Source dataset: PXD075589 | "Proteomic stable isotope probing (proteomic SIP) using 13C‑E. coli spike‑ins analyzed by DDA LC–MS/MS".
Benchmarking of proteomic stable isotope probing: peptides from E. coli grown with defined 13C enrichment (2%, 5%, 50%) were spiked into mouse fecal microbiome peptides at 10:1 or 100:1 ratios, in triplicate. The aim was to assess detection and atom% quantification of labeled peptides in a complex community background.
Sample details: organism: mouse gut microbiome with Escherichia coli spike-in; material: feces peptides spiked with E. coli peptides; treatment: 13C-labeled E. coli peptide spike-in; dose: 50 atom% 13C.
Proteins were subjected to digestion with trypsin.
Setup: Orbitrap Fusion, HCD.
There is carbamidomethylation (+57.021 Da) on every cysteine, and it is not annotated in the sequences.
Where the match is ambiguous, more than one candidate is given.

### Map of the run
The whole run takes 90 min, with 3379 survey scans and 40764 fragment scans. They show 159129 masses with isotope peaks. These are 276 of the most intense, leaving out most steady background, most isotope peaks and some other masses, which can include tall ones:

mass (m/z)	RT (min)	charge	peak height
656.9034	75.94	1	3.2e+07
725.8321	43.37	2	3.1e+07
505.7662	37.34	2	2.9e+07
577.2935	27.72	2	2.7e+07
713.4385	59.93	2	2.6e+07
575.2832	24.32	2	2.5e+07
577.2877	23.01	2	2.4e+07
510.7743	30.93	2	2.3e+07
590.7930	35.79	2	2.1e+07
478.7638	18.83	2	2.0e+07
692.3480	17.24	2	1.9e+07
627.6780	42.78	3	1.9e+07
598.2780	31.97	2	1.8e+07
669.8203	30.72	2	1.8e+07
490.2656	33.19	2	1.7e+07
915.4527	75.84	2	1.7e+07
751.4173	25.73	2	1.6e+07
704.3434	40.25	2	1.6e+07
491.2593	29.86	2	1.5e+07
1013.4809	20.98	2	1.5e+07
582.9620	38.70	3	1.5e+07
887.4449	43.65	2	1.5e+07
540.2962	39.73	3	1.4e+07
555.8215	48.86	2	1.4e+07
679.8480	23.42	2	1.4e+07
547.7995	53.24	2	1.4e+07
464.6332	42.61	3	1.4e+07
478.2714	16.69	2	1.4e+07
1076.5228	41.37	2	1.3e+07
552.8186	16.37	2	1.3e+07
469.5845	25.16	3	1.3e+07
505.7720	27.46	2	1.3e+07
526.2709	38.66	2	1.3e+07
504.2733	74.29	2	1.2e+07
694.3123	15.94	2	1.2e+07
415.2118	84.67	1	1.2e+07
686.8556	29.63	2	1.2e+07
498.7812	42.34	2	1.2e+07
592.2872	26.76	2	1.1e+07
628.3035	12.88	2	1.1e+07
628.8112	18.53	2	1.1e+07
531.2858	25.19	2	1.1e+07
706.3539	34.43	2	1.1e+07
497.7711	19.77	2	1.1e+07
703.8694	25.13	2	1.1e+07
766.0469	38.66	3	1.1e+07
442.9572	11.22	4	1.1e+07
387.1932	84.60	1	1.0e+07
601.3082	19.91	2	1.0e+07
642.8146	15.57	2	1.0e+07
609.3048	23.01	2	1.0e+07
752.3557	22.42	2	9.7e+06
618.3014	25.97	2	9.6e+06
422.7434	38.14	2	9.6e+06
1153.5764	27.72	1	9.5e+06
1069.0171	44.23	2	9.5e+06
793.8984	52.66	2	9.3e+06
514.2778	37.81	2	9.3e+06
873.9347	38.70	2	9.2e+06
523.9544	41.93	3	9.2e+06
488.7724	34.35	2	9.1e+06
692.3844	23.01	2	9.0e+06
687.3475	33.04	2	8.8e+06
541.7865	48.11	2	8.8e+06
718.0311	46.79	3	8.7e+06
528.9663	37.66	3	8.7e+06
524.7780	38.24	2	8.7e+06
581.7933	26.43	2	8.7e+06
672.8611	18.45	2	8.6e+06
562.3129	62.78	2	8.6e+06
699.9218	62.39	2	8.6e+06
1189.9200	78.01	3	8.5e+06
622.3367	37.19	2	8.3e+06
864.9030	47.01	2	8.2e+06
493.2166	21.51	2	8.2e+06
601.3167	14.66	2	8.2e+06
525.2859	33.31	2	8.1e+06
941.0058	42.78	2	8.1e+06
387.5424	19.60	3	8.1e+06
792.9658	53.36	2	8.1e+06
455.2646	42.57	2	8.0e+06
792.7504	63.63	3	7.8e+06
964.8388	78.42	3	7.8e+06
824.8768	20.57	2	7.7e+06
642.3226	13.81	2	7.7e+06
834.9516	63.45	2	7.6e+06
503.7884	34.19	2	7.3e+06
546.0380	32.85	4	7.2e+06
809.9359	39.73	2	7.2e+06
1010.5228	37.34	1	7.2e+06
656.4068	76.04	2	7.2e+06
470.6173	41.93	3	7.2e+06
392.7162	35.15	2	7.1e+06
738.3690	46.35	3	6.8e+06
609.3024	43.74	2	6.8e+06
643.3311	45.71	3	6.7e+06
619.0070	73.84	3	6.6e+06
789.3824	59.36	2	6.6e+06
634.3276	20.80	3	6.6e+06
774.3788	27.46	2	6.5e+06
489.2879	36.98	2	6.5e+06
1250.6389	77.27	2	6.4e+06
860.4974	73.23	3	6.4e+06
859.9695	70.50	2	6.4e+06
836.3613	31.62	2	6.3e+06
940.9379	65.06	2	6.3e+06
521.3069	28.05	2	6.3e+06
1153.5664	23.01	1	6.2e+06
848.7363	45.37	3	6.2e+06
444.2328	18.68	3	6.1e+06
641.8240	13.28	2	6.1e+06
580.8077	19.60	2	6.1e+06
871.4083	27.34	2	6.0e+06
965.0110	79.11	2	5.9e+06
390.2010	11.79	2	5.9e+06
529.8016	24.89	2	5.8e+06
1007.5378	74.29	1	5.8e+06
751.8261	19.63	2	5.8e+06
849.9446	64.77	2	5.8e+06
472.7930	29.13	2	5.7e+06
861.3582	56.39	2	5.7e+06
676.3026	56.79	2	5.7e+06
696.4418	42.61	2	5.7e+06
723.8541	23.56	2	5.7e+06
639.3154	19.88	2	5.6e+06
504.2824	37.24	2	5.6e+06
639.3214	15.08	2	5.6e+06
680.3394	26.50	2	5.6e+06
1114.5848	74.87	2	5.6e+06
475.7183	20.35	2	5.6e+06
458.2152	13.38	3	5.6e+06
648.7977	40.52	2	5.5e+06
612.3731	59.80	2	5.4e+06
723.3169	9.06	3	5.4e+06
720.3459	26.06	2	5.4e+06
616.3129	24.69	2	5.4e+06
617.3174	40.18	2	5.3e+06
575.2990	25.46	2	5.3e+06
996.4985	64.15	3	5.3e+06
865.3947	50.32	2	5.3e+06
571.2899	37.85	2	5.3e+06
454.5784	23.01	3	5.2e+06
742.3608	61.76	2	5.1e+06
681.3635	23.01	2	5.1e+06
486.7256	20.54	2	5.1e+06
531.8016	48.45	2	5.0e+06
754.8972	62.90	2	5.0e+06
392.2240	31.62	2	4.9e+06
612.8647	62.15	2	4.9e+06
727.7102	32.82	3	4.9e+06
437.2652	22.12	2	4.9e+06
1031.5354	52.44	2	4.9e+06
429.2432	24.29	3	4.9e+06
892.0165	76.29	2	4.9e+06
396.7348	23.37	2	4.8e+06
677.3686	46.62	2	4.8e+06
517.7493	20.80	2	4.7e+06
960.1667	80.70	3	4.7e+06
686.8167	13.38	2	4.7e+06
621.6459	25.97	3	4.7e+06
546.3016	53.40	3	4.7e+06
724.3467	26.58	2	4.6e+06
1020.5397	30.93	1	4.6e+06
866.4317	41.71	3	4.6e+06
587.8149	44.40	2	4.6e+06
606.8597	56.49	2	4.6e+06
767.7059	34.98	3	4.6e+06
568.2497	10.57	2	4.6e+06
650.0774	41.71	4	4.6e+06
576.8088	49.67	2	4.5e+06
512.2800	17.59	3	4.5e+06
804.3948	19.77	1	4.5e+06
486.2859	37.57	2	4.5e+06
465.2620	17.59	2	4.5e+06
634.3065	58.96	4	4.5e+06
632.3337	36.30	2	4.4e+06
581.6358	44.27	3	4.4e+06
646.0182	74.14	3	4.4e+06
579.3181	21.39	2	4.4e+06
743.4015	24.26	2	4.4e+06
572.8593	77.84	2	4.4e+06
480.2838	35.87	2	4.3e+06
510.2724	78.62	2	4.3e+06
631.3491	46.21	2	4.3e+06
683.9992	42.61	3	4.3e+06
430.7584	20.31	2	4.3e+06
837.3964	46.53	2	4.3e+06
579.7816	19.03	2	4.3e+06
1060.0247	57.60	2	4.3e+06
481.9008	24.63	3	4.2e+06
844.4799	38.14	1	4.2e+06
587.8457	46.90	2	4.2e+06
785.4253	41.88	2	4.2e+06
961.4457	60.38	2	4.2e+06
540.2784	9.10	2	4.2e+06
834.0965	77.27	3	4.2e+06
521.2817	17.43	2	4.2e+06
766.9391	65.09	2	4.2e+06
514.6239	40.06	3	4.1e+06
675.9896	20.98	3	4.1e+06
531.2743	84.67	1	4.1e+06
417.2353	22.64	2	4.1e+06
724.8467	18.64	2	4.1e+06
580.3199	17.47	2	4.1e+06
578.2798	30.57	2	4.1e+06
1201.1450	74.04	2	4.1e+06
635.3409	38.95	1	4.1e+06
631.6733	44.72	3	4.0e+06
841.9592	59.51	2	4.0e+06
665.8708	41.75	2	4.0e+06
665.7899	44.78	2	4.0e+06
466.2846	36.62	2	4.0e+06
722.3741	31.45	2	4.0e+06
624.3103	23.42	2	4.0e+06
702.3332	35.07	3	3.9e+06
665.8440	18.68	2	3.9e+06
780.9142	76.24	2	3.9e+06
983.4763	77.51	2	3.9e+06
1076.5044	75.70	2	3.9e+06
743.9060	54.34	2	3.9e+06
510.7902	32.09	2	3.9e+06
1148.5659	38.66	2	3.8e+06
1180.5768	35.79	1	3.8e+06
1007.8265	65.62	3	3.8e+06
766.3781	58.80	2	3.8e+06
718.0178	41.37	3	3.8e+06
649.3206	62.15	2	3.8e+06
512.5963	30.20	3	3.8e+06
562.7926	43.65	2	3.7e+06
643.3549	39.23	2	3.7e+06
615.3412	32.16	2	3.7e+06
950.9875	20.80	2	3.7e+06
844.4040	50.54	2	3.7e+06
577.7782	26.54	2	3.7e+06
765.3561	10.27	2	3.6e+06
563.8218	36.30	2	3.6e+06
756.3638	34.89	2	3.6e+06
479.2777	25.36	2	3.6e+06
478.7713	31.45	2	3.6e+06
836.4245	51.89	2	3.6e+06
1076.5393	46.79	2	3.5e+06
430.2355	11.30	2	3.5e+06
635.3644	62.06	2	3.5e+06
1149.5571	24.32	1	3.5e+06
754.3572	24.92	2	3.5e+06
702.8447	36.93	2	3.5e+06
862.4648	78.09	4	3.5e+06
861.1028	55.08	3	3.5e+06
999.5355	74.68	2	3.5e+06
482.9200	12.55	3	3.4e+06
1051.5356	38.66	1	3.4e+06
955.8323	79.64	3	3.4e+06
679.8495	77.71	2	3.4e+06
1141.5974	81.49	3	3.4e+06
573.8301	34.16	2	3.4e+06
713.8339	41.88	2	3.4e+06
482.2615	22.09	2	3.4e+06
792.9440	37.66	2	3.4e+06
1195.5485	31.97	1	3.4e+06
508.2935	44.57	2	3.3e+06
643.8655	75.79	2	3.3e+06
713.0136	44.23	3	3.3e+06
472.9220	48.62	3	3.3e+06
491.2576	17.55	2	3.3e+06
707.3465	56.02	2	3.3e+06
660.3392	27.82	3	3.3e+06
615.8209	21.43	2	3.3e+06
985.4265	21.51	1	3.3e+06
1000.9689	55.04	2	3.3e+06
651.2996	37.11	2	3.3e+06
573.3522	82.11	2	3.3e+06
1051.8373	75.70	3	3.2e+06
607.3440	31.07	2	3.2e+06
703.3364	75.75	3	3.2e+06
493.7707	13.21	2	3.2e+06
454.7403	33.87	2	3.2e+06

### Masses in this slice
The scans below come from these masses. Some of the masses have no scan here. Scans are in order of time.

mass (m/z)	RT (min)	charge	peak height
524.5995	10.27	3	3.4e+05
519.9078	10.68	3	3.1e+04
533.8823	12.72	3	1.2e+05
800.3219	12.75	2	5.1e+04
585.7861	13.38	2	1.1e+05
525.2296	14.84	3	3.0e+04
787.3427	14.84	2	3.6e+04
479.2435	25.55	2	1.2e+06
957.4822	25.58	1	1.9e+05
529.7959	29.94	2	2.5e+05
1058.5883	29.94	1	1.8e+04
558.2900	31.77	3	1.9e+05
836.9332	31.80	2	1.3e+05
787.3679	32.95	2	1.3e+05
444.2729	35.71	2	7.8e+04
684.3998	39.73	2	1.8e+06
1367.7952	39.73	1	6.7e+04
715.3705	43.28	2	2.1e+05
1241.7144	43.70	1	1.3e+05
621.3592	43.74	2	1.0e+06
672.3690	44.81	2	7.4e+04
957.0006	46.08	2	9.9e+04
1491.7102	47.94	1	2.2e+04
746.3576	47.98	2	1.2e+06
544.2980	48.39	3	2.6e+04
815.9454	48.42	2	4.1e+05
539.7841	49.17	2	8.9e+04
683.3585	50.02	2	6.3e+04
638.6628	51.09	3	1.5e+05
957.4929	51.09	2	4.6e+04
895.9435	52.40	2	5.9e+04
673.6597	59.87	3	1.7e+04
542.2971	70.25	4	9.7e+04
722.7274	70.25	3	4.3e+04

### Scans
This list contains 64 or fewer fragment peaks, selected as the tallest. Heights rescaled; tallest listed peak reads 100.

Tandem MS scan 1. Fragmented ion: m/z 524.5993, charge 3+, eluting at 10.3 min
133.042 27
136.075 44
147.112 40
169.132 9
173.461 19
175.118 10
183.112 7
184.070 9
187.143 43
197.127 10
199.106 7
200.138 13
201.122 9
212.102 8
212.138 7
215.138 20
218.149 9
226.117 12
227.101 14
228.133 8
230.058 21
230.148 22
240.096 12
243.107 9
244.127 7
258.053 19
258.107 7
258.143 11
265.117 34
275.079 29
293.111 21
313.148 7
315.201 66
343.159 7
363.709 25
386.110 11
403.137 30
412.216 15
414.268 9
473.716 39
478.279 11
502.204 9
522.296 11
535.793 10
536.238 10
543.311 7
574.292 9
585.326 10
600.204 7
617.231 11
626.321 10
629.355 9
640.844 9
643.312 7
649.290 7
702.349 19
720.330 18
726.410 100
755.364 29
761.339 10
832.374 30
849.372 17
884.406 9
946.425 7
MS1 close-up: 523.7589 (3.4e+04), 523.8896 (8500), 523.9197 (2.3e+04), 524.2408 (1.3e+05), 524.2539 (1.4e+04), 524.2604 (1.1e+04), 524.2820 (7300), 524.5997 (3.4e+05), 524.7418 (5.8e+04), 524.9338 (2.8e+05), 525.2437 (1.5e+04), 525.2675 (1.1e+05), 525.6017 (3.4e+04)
ID: CNQVDTKPSQVPAK 99%
Ion assignments: a1 133.042; y1 147.112; internal-VP-28 169.132; internal-VP 197.127; y2-18 200.138; y2-17 201.122; internal-TK-18 212.138; y2 218.149; internal-QV 228.133; internal-TK 230.148; internal-NQ 243.107; b2-17 258.053; b2 275.079; internal-PSQ 313.148; y3 315.201; internal-QVD 343.159; y7^2 363.709; b3-17 386.110; b3 403.137; internal-PSQV 412.216; y4 414.268; y9^2 478.279; b4 502.204; y10^2 535.793; y11^2 585.326; b5-17 600.204; b5 617.231; y6 629.355; y12-17^2 640.844; y7 726.410

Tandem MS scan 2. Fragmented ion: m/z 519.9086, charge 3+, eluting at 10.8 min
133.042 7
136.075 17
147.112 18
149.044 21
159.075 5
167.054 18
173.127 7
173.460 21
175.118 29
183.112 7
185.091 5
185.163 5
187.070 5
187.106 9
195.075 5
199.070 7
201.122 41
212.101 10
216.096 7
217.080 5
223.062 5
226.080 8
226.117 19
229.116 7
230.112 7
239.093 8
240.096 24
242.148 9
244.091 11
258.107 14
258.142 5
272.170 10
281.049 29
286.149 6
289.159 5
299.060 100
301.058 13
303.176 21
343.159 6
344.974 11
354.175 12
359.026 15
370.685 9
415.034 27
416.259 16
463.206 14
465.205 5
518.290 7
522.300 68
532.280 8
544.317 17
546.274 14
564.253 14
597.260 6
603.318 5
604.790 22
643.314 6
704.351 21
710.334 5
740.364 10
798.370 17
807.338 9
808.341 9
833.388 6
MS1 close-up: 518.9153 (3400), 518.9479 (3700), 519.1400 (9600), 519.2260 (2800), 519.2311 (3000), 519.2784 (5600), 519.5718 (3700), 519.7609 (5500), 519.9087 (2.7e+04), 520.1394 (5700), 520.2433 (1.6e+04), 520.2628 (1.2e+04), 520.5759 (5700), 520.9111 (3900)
ID: EQPQQNECQIQR 99%
Ion assignments: C(cam) immonium 133.042; y1 175.118; a2 230.112; b2-18 240.096; b2 258.107; y2-17 286.149; y2 303.176; y3 416.259; b4-18 465.205; y4 544.317; y5 704.351; y6 833.388

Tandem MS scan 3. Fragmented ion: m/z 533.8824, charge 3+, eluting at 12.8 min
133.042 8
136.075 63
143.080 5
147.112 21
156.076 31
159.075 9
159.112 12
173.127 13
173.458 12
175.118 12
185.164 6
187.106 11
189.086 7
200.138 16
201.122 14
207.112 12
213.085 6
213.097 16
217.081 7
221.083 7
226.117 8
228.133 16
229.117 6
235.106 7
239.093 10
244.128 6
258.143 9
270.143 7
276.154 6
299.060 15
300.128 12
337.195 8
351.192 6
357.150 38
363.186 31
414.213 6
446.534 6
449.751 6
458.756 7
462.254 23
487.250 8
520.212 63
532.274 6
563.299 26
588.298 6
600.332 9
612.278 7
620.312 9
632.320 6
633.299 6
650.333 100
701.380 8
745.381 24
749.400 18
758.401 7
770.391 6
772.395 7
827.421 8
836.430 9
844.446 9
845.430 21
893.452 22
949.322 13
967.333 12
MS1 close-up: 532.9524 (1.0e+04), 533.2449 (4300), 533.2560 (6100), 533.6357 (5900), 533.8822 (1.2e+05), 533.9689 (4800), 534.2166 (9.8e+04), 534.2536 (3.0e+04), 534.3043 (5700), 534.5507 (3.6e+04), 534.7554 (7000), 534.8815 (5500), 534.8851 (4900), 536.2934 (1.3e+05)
ID: YACHSTCSIYGSGH 99%
Ion assignments: C(cam) immonium 133.042; Y immonium 136.075; y1 156.076; a2 207.112; y2 213.097; b2 235.106; y3 300.128; y4 357.150; y5 520.212; y6 633.299; b8-18 949.322; b8 967.333

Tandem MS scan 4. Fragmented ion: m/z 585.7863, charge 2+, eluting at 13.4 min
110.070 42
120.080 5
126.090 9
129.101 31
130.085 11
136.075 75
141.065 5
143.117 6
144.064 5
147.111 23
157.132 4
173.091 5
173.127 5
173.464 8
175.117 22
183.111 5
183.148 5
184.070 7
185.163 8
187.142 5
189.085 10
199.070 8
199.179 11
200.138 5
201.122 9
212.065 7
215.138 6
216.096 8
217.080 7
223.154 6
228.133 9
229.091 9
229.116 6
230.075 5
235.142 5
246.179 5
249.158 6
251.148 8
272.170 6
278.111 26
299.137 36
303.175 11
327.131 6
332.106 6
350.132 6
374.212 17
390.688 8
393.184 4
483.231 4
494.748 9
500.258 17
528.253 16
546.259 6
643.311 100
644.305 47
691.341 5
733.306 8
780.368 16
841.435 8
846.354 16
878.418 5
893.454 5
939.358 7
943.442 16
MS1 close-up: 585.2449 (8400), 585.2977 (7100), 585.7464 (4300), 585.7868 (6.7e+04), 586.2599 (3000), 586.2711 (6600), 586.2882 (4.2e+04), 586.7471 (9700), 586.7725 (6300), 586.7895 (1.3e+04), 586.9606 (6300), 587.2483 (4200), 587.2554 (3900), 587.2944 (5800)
ID: YNLHPGDAQR 99%
Ion assignments: H immonium 110.070; Y immonium 136.075; y1 175.117; internal-NL-28 200.138; internal-LH-28 223.154; internal-NL 228.133; internal-LH 251.148; b2 278.111; y2 303.175; y3 374.212; y7^2 390.688; a4 500.258; b4 528.253; y5 546.259; y6 643.311; y7 780.368; y8 893.454

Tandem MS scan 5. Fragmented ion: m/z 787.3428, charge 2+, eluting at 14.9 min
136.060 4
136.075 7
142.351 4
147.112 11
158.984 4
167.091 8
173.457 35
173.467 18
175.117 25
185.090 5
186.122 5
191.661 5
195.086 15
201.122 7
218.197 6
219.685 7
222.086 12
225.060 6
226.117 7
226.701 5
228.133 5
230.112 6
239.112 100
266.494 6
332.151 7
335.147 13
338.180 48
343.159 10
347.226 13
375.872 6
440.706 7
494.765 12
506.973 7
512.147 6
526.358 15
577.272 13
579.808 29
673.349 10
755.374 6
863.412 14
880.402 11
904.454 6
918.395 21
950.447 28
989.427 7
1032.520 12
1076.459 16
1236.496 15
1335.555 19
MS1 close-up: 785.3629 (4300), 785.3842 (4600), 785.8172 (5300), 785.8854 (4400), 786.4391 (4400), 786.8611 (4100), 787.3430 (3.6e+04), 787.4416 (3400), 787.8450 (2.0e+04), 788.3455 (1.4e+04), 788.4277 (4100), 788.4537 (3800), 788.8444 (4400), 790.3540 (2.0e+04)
ID: THVCSAPEDIECR 99%
Ion assignments: y1 175.117; b2 239.112; y2 335.147; b3 338.180; y4 577.272; y7 918.395; y8 989.427; y9 1076.459; y10 1236.496; y11 1335.555

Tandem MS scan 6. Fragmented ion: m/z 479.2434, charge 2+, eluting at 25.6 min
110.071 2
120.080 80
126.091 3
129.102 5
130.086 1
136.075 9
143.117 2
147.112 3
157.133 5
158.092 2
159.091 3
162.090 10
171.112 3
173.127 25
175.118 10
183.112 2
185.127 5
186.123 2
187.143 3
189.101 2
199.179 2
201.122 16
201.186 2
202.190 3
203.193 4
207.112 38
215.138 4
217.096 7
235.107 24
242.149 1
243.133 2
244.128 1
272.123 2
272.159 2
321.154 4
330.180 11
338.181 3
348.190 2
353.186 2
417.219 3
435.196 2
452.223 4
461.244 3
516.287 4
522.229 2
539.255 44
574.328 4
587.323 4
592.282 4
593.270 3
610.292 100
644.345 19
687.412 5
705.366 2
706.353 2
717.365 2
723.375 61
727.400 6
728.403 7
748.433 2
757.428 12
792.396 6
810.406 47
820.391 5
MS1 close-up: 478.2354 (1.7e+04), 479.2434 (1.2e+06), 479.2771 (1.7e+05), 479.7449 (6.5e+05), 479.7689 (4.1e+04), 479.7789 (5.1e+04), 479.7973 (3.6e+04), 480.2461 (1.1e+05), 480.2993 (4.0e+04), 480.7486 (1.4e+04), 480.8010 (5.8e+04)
ID: FSIASNYR 99%
Ion assignments: F immonium 120.080; Y immonium 136.075; internal-IA-28 157.133; y1-17 158.092; internal-SI-28 173.127; y1 175.118; internal-SI-18 183.112; internal-IA 185.127; internal-SI 201.122; a2 207.112; b2-18 217.096; b2 235.107; internal-SIA 272.159; y2-17 321.154; b3-18 330.180; y2 338.181; b3 348.190; y6-18^2 353.186; y3-17 435.196; y3 452.223; y4-17 522.229; y4 539.255; y5-18 592.282; y5-17 593.270; y5 610.292; y6-18 705.366; y6-17 706.353; y6 723.375; y7-18 792.396; y7 810.406

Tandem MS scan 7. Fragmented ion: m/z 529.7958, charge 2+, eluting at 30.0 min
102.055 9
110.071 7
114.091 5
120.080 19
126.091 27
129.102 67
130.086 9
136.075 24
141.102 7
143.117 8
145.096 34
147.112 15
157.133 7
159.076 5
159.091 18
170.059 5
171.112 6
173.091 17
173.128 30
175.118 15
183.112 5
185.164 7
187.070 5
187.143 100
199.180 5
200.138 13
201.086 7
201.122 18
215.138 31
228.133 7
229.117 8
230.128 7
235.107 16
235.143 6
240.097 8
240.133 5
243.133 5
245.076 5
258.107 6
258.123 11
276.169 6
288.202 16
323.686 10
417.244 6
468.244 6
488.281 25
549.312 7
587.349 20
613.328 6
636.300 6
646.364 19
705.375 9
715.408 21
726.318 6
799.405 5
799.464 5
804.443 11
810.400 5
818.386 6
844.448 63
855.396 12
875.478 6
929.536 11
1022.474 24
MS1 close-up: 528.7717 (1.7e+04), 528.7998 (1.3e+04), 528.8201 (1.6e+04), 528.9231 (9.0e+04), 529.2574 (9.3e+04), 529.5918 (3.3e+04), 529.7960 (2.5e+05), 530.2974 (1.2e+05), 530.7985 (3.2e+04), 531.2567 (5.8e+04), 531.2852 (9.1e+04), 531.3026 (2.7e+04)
ID: TIEQVAELR 99%
Ion assignments: E immonium 102.055; y1 175.118; a2 187.143; b2 215.138; y2 288.202; y3 417.244; y4 488.281; y5 587.349; y6 715.408; y7 844.448

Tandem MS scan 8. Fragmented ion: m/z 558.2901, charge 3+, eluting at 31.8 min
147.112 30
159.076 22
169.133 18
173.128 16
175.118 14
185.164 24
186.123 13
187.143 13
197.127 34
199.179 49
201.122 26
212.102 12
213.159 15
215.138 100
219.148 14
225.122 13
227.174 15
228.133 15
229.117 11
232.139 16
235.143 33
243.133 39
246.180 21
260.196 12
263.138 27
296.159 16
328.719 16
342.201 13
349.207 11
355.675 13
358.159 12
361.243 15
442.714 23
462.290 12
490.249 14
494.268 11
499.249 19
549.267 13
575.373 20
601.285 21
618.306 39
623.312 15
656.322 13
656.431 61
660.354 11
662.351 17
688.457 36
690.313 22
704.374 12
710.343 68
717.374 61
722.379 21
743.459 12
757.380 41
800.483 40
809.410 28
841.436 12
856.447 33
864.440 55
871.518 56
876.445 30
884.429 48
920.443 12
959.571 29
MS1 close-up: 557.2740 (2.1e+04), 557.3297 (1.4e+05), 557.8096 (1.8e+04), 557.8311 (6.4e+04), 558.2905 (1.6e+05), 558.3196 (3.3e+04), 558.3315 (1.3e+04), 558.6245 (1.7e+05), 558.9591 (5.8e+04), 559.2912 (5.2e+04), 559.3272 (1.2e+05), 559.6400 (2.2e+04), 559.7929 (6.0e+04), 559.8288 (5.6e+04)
ID: DAKPSPNVFVQEDVK 99%
Ion assignments: y1 147.112; a2 159.076; y2 246.180; b7^2 355.675; y4 490.249; b5 499.249; y5-17 601.285; y5 618.306; b7 710.343; y6 717.374; b8 809.410; y7 864.440

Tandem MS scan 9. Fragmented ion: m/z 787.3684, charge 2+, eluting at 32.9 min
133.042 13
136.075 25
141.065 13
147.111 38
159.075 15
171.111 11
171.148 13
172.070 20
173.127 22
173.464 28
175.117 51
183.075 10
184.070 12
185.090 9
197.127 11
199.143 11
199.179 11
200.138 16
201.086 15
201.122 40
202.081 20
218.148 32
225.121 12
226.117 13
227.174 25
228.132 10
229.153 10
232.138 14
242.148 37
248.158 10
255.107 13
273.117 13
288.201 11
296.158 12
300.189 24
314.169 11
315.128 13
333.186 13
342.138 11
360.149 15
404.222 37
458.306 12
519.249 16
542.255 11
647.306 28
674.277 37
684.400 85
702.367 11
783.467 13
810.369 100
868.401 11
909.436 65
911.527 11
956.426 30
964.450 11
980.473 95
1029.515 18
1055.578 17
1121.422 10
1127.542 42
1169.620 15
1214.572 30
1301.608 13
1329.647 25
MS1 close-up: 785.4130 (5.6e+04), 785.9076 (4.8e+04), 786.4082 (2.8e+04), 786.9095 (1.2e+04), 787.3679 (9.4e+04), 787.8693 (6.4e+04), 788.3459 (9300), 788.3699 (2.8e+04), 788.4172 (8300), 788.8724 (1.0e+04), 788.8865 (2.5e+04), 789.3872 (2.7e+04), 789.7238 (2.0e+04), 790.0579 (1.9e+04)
ID: GTNSSFAVYQDATGR 99%
Ion assignments: Y immonium 136.075; b2-18 141.065; b2 159.075; internal-AV 171.111; y1 175.117; internal-NS-18 184.070; internal-NS 202.081; y2 232.138; b3-18 255.107; b3 273.117; internal-QDA 315.128; y3 333.186; b4-18 342.138; b4 360.149; y4 404.222; y5 519.249; y6 647.306; y7 810.369; y8 909.436; y9 980.473; y10 1127.542; y11 1214.572; y12 1301.608

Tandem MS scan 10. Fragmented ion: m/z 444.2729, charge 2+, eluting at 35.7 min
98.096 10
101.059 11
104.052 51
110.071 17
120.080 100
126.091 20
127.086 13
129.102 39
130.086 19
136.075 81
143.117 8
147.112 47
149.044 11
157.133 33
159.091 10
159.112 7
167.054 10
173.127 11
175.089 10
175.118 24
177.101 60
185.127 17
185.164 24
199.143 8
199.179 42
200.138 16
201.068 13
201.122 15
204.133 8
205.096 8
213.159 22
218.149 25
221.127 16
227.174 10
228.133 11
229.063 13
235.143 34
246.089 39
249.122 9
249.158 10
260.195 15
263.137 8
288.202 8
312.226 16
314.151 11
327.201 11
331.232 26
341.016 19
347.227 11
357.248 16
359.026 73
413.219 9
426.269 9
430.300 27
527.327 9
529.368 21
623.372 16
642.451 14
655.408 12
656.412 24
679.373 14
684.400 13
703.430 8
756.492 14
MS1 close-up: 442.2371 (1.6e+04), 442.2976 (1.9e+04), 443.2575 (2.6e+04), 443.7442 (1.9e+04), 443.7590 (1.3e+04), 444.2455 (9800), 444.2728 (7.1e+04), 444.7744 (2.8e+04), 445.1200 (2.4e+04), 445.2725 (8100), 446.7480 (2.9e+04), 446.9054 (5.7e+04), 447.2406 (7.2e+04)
ID: MNIVVLAK 99%
Ion assignments: M immonium 104.052; y1-18 129.102; y1-17 130.086; y1 147.112; y2-18 200.138; y2-17 201.122; y2 218.149; b2-17 229.063; b2 246.089; internal-IVV 312.226; internal-NIV 327.201; y3 331.232; internal-NIVV 426.269; y4 430.300; y5 529.368; y6 642.451; y7 756.492

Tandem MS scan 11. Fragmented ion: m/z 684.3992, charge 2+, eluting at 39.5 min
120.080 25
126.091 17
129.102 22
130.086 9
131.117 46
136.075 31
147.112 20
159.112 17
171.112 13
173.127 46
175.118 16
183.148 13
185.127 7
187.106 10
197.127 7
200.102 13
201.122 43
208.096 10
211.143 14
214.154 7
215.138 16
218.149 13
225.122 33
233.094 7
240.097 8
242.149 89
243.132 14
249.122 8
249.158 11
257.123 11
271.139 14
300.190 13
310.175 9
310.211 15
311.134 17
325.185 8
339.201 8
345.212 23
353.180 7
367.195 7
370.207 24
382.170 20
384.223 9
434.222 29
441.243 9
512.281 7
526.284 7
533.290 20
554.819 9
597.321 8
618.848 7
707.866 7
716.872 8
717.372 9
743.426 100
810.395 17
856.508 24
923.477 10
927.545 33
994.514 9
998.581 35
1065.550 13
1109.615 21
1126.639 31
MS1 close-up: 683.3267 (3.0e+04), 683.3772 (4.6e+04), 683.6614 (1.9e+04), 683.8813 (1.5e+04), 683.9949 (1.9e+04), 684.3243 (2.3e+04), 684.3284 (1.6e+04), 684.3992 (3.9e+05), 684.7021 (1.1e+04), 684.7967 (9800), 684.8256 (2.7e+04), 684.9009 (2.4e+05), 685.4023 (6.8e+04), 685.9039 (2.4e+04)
ID: LQQAALPIVSEAK 99%
Ion assignments: y1-18 129.102; y1-17 130.086; y1 147.112; internal-VS-28 159.112; internal-LP-28 183.148; internal-AL 185.127; internal-VS 187.106; internal-QA 200.102; y2-17 201.122; internal-LP 211.143; a2 214.154; y2 218.149; b2-17 225.122; b2 242.149; internal-QQ 257.123; internal-QAA 271.139; internal-IVS 300.190; internal-PIV 310.211; b3-17 353.180; b3 370.207; internal-QAAL 384.223; y4 434.222; b4 441.243; b5 512.281; internal-PIVSE 526.284; y5 533.290; y11-18^2 554.819; internal-PIVSEA 597.321; y12-18^2 618.848; y7 743.426; y8 856.508; y9 927.545; y10 998.581; y11-17 1109.615; y11 1126.639

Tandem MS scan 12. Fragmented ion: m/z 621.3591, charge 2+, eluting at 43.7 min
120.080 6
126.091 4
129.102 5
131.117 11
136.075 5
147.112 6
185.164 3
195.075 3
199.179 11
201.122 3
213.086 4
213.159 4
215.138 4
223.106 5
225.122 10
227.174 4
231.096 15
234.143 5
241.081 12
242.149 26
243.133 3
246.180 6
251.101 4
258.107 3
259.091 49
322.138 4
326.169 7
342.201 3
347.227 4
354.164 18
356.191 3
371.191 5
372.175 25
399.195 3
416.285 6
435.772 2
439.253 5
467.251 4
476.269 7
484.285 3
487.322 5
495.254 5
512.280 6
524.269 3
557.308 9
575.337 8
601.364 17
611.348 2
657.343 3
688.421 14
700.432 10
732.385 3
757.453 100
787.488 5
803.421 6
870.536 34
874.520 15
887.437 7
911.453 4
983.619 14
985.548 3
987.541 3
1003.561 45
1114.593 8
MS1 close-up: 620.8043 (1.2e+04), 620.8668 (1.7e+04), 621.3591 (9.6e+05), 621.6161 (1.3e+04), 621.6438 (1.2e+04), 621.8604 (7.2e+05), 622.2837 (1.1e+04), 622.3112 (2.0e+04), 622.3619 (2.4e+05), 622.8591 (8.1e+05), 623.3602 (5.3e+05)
ID: EELIGVNAGIVK 99%
Ion assignments: y1-18 129.102; y1 147.112; internal-IV-28 185.164; internal-LI-28 199.179; internal-IV 213.159; internal-EL-28 215.138; internal-EL-18 225.122; internal-LI 227.174; a2 231.096; b2-18 241.081; internal-AGI 242.149; internal-EL 243.133; y2 246.180; b2 259.091; b3-18 354.164; internal-NAGI 356.191; b3 372.175; y4 416.285; y9^2 435.772; b4-18 467.251; y5 487.322; b5-18 524.269; y6 601.364; y7 700.432; y8 757.453; y9 870.536; y10 983.619

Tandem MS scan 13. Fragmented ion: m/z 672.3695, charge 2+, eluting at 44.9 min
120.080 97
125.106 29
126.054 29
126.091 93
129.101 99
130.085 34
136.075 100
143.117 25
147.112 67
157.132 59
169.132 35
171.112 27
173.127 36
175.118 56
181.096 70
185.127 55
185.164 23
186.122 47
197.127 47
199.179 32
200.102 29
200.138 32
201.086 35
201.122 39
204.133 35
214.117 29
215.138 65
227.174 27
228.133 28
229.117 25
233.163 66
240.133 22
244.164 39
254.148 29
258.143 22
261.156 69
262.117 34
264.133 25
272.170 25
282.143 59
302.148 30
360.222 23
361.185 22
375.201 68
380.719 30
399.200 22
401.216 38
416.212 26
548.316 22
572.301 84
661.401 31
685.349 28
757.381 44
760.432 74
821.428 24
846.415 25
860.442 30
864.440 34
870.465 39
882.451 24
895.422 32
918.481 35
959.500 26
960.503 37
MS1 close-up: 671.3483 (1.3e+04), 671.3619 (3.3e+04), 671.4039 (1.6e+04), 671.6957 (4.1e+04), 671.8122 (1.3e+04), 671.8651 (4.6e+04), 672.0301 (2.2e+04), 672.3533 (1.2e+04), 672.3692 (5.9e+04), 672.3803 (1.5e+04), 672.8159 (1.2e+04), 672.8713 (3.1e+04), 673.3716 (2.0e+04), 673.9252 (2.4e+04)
ID: IFNVLGQPVDNK 98%
Ion assignments: F immonium 120.080; y1-18 129.101; y1-17 130.085; y1 147.112; a2 233.163; b2 261.156; internal-FNV 361.185; b3 375.201; y5 572.301; y7 757.381; y8 870.465

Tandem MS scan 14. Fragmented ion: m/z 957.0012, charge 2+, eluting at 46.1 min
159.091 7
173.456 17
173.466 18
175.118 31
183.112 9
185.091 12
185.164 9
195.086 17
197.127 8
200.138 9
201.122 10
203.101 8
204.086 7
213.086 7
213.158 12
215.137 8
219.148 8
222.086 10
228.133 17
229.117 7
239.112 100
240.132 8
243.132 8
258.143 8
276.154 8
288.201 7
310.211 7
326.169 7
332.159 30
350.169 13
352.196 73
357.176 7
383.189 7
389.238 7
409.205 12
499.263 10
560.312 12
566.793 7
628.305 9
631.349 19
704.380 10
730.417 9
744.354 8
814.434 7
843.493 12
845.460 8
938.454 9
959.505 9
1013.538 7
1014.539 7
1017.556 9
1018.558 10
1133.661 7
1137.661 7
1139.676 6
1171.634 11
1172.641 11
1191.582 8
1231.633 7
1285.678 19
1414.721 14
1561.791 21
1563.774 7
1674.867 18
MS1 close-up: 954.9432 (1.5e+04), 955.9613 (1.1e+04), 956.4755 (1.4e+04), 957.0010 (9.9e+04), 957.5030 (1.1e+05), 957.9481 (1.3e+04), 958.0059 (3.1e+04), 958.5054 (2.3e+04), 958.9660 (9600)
ID: THLFENGGVDLVAGQTVR 99%
Ion assignments: y1 175.118; internal-TV-18 183.112; internal-LV-28 185.164; internal-TV 201.122; internal-LV 213.158; internal-VAG 228.133; internal-DL 229.117; b2 239.112; b3 352.196; b4 499.263; y5 560.312; b5 628.305; y6 631.349; y7 730.417; y8 843.493; y12 1171.634; y12 13C 1172.641; y13 1285.678; y14 1414.721; y15 1561.791; y16 1674.867

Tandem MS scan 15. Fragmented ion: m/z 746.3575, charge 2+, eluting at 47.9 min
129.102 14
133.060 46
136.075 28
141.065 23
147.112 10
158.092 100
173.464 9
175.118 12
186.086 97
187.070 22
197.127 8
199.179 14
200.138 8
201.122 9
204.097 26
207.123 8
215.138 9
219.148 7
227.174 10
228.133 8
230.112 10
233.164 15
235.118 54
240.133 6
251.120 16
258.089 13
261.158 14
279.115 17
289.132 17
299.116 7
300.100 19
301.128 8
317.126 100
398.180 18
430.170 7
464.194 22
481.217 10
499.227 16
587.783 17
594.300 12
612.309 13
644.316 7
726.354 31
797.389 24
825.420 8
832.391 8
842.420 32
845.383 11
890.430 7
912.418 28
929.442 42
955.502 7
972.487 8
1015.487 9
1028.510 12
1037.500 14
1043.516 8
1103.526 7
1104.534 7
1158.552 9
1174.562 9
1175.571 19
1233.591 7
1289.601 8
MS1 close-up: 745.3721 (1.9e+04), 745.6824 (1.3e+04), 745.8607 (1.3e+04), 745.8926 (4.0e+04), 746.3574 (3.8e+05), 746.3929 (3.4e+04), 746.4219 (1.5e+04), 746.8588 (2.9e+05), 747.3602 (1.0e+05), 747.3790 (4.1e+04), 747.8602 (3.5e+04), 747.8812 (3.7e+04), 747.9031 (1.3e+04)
ID: NAMFVPHYTLNAN 99%
Ion assignments: y1 133.060; Y immonium 136.075; a2 158.092; b2 186.086; y2-17 187.070; internal-VP 197.127; internal-LN-28 200.138; y2 204.097; internal-PH-28 207.123; internal-TL 215.138; internal-LN 228.133; internal-PH 235.118; internal-MF-28 251.120; internal-MF 279.115; a3 289.132; b3-18 299.116; b3-17 300.100; internal-HY 301.128; b3 317.126; internal-PHY 398.180; b4 464.194; internal-PHYT 499.227; b10^2 587.783; internal-PHYTL 612.309; internal-PHYTLN 726.354; y7 832.391; y8-17 912.418; y8 929.442; y9 1028.510; y10-17 1158.552; b10 1174.562; y10 1175.571; y11-17 1289.601

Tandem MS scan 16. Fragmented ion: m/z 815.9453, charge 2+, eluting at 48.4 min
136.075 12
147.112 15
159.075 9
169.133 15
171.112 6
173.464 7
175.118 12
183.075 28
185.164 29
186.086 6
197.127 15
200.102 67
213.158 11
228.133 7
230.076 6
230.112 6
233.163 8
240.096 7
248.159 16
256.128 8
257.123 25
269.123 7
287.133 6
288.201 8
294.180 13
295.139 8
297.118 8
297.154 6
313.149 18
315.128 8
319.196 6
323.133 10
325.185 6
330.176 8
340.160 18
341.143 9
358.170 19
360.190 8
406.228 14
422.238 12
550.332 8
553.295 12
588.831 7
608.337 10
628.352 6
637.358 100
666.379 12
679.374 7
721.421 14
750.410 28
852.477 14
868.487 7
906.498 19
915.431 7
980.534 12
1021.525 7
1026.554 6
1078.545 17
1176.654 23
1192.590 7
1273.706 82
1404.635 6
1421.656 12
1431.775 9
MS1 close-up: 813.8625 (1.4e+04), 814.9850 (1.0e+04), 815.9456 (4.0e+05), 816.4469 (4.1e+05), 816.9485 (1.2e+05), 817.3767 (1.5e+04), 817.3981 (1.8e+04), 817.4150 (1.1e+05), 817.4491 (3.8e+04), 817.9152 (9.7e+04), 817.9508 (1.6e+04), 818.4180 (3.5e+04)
ID: AQGTPPVQSVIFSATK 99%
Ion assignments: y1 147.112; internal-GT 159.075; internal-PV-28 169.133; b2-17 183.075; internal-VI-28 185.164; internal-QG 186.086; internal-PV 197.127; b2 200.102; internal-VI 213.158; internal-VQ 228.133; b3-17 240.096; y2 248.159; internal-GTP 256.128; b3 257.123; internal-QGT-18 269.123; internal-QGT 287.133; internal-PPV 294.180; y3 319.196; internal-PVQ 325.185; a4 330.176; b4-18 340.160; b4-17 341.143; b4 358.170; y4 406.228; internal-PPVQ 422.238; y5 553.295; y11^2 588.831; internal-PPVQSV 608.337; y12-18^2 628.352; y12^2 637.358; y6 666.379; y13-17^2 679.374; y8 852.477; y9 980.534; y11 1176.654; y12 1273.706; y14 1431.775

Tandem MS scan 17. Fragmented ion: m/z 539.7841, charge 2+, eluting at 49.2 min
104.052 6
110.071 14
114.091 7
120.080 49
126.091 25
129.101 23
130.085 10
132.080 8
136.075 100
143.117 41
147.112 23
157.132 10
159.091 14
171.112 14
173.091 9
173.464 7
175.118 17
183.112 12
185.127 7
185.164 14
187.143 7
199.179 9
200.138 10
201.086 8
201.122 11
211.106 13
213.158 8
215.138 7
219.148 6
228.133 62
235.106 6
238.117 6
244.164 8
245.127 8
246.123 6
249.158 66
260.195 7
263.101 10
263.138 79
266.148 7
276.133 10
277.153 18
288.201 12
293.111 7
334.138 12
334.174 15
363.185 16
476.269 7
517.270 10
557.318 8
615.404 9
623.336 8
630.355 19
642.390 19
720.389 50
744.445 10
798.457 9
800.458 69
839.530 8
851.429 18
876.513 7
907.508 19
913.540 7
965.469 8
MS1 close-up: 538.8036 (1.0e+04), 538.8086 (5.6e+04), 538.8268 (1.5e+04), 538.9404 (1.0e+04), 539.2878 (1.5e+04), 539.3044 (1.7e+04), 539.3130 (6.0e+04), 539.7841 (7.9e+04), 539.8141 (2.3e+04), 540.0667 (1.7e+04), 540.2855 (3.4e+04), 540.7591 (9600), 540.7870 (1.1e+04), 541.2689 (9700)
ID: LNMPFISEK 99%
Ion assignments: M immonium 104.052; F immonium 120.080; y1-18 129.101; y1-17 130.085; y1 147.112; a2 200.138; b2-17 211.106; b2 228.133; y3 363.185; y4 476.269; y5 623.336; y6 720.389; y7 851.429; y8 965.469

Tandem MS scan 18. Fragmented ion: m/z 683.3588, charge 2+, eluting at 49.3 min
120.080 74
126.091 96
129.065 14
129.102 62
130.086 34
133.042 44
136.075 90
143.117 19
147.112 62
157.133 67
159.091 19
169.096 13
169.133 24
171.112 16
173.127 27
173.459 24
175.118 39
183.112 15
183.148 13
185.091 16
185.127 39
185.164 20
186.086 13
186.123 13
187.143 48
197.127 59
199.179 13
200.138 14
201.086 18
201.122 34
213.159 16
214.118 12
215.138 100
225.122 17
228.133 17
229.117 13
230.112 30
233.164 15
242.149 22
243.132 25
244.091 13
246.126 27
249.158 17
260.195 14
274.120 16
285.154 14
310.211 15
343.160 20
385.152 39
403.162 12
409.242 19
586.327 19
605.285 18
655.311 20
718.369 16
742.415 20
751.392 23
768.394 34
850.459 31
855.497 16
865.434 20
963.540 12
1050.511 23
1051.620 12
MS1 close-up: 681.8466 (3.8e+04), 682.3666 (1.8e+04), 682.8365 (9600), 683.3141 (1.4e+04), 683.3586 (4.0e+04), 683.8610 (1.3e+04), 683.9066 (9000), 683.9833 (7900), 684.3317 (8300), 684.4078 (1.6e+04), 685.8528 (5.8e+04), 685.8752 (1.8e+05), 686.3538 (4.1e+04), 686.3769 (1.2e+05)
ID: EICLVDQVYVK 99%
Ion assignments: y1-18 129.102; y1-17 130.086; C(cam) immonium 133.042; Y immonium 136.075; y1 147.112; a2 215.138; b2-18 225.122; b2 243.132; internal-VDQ 343.160; b3-18 385.152; b3 403.162; y3 409.242; y6 751.392; y7 850.459; y8 963.540

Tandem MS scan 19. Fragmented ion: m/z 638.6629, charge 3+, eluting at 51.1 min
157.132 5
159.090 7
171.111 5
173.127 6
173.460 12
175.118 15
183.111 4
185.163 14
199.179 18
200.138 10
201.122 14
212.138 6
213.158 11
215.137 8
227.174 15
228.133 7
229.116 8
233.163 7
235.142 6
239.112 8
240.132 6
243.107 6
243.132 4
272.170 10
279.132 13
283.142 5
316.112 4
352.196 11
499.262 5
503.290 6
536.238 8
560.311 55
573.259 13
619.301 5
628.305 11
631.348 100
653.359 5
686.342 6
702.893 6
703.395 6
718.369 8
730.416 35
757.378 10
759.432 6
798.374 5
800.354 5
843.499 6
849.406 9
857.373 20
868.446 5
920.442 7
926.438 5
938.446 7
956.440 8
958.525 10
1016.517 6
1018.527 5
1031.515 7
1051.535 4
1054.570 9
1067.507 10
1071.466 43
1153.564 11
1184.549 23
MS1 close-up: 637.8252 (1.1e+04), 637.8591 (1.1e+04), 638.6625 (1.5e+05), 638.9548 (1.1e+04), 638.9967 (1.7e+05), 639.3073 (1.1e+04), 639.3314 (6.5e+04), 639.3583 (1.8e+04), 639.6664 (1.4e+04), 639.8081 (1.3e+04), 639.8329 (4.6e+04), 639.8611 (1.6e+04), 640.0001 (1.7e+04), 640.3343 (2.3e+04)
Compared with scan 14, the neutral mass is about 0.98 Da heavier. Recurring here: scan 14's b3, b4, b5, y1, y5, y6, y7 and y8.
ID: THLFEN(deam)GGVDLVAGQTVR 95%
Ion assignments: internal-VA 171.111; internal-TV-28 173.127; y1 175.118; internal-TV-18 183.111; internal-LV-28 185.163; internal-TV 201.122; internal-LV 213.158; internal-VAG 228.133; internal-DL 229.116; b2 239.112; b3 352.196; b4 499.262; y4 503.290; b10^2 536.238; y5 560.311; b5 628.305; y6 631.348; y7 730.416; b7 800.354; y8 843.499; b8 857.373; b9 956.440; y9 958.525; b10 1071.466; b11 1184.549

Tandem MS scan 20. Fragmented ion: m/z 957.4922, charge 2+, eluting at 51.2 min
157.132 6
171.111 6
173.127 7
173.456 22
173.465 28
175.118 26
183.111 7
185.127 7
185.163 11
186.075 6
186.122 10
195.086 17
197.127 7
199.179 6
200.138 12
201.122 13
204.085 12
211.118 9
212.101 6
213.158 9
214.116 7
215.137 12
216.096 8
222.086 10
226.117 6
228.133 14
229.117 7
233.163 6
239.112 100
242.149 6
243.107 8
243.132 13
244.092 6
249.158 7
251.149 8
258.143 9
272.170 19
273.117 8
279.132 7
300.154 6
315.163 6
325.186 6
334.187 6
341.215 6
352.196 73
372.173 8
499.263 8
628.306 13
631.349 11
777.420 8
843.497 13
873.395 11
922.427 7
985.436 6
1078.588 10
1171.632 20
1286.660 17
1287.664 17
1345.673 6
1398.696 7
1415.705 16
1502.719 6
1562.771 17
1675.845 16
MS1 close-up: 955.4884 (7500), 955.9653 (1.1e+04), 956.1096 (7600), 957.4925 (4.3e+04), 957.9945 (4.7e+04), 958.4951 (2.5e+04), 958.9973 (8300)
The same neutral mass as scan 19, at another charge and at about the same time. The peaks in common include scan 19's b2, b3, b4, b5, y1, y6 and y8.
ID: THLFEN(deam)GGVDLVAGQTVR 90%
Ion assignments: internal-VA 171.111; internal-TV-28 173.127; y1 175.118; internal-TV-18 183.111; internal-LV-28 185.163; internal-TV 201.122; a2 211.118; internal-LV 213.158; internal-GGV 214.116; internal-VAG 228.133; internal-DL 229.117; b2 239.112; internal-HL 251.149; b3-18 334.187; internal-LVAG 341.215; b3 352.196; b4 499.263; b5 628.306; y6 631.349; y8 843.497; y12 1171.632; y13 1286.660; y13 13C 1287.664; y14 1415.705; y15 1562.771; y16 1675.845

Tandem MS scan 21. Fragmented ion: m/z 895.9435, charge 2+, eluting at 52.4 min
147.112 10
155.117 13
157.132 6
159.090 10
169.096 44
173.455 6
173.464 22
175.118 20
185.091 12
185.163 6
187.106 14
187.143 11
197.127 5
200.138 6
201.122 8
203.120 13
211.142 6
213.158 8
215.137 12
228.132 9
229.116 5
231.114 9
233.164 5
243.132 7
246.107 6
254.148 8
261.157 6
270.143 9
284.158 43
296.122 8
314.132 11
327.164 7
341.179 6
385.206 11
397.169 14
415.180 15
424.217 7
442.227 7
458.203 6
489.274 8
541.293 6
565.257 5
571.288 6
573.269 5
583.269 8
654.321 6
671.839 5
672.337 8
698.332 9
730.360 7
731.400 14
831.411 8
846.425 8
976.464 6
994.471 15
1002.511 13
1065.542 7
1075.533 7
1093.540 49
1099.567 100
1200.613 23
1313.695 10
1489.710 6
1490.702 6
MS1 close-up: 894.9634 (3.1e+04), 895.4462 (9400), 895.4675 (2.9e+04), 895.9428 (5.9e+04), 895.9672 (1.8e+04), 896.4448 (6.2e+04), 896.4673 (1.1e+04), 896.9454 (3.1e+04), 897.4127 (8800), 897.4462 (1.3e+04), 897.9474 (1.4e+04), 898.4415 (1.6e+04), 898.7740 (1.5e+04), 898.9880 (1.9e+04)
ID: IFFANHTYVPSETPAP 99%
Ion assignments: y2-18 169.096; y2 187.106; a2 233.164; b2 261.157; internal-TPA 270.143; y3 284.158; internal-PSE-18 296.122; internal-PSE 314.132; y4 385.206; internal-PSET 415.180; y6-18 583.269; y7 698.332; b6 730.360; b7 831.411; b8-18 976.464; b8 994.471; a9 1065.542; b9-18 1075.533; b9 1093.540; b13-18 1489.710; b13-17 1490.702

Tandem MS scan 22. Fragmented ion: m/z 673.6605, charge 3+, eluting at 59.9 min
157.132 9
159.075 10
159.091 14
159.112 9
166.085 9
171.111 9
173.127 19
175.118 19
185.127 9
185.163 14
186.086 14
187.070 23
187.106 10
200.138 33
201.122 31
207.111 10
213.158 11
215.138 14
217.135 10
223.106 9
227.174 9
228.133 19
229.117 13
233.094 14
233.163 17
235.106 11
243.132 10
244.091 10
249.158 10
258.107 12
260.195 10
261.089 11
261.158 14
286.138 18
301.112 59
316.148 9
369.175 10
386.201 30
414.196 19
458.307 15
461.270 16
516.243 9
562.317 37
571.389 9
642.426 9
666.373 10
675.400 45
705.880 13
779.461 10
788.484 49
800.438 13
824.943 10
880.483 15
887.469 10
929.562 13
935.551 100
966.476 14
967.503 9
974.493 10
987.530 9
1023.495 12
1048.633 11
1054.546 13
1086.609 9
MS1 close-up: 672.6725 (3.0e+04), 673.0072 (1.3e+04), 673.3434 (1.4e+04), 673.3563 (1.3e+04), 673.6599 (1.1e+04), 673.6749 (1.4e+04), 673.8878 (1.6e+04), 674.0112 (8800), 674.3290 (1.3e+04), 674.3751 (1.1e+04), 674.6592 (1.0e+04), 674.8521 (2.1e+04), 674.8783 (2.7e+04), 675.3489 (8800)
ID: MECVMESPYILIYDKK 40%
Ion assignments: y3-17^2 187.106; a2 233.094; b2 261.089; y5 666.373; y6 779.461

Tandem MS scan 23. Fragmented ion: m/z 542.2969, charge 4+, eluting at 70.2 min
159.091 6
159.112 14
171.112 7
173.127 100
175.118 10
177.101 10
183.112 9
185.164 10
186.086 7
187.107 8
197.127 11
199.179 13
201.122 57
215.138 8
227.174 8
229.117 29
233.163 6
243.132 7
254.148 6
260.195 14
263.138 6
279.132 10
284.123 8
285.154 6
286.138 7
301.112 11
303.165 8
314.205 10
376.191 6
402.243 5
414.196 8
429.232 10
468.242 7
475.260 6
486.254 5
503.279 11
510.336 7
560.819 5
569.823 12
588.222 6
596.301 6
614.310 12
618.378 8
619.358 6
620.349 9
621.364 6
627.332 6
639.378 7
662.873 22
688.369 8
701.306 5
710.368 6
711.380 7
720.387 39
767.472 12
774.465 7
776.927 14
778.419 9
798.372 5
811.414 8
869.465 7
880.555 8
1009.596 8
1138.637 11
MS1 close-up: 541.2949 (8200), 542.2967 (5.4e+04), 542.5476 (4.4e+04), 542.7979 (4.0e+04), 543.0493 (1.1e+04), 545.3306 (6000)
ID: SLLDGQIDSVEEIKEHLIK 99%
Ion assignments: internal-SV-28 159.112; a2 173.127; b2-18 183.112; internal-GQ 186.086; internal-SV 187.107; internal-LL-28 199.179; b2 201.122; internal-EI-28 215.138; internal-LL 227.174; internal-LD 229.117; internal-EI 243.132; y2 260.195; internal-LDG 286.138; internal-DGQ 301.112; b3 314.205; internal-LDGQ 414.196; b4 429.232; b5-18 468.242; b5 486.254; y4 510.336; y9-18^2 560.819; y9^2 569.823; b6-18 596.301; b6 614.310; y10^2 619.358; y5-18 621.364; y5 639.378; y11^2 662.873; b7-17 710.368; y12-18^2 711.380; y12^2 720.387; y6 767.472; y13^2 776.927; y15^2 869.465; y7 880.555; y8 1009.596; y9 1138.637

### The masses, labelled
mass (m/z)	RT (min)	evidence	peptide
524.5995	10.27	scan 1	CNQVDTKPSQVPAK
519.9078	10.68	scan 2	EQPQQNECQIQR
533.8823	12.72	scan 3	YACHSTCSIYGSGH
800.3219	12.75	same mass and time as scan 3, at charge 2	YACHSTCSIYGSGH
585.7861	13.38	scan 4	YNLHPGDAQR
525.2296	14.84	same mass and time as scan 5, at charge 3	THVCSAPEDIECR
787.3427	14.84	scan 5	THVCSAPEDIECR
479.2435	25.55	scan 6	FSIASNYR
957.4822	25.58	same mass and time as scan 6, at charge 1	FSIASNYR
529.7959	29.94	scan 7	TIEQVAELR
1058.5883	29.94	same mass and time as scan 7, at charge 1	TIEQVAELR
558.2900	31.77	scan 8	DAKPSPNVFVQEDVK
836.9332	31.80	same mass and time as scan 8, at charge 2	DAKPSPNVFVQEDVK
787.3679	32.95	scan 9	GTNSSFAVYQDATGR
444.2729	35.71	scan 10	MNIVVLAK
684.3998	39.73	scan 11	LQQAALPIVSEAK
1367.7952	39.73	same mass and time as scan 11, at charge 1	LQQAALPIVSEAK
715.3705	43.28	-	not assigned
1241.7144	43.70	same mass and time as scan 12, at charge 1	EELIGVNAGIVK
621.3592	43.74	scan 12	EELIGVNAGIVK
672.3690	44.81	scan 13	IFNVLGQPVDNK
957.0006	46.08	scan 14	THLFENGGVDLVAGQTVR
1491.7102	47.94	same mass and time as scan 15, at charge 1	NAMFVPHYTLNAN
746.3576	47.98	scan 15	NAMFVPHYTLNAN
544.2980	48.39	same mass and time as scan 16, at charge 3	AQGTPPVQSVIFSATK
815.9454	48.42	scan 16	AQGTPPVQSVIFSATK
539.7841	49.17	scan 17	LNMPFISEK
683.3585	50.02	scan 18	EICLVDQVYVK
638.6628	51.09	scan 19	THLFEN(deam)GGVDLVAGQTVR
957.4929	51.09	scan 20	THLFEN(deam)GGVDLVAGQTVR
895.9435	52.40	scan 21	IFFANHTYVPSETPAP
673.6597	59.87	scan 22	MECVMESPYILIYDKK (only a guess)
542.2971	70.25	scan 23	SLLDGQIDSVEEIKEHLIK
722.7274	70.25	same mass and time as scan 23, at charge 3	SLLDGQIDSVEEIKEHLIK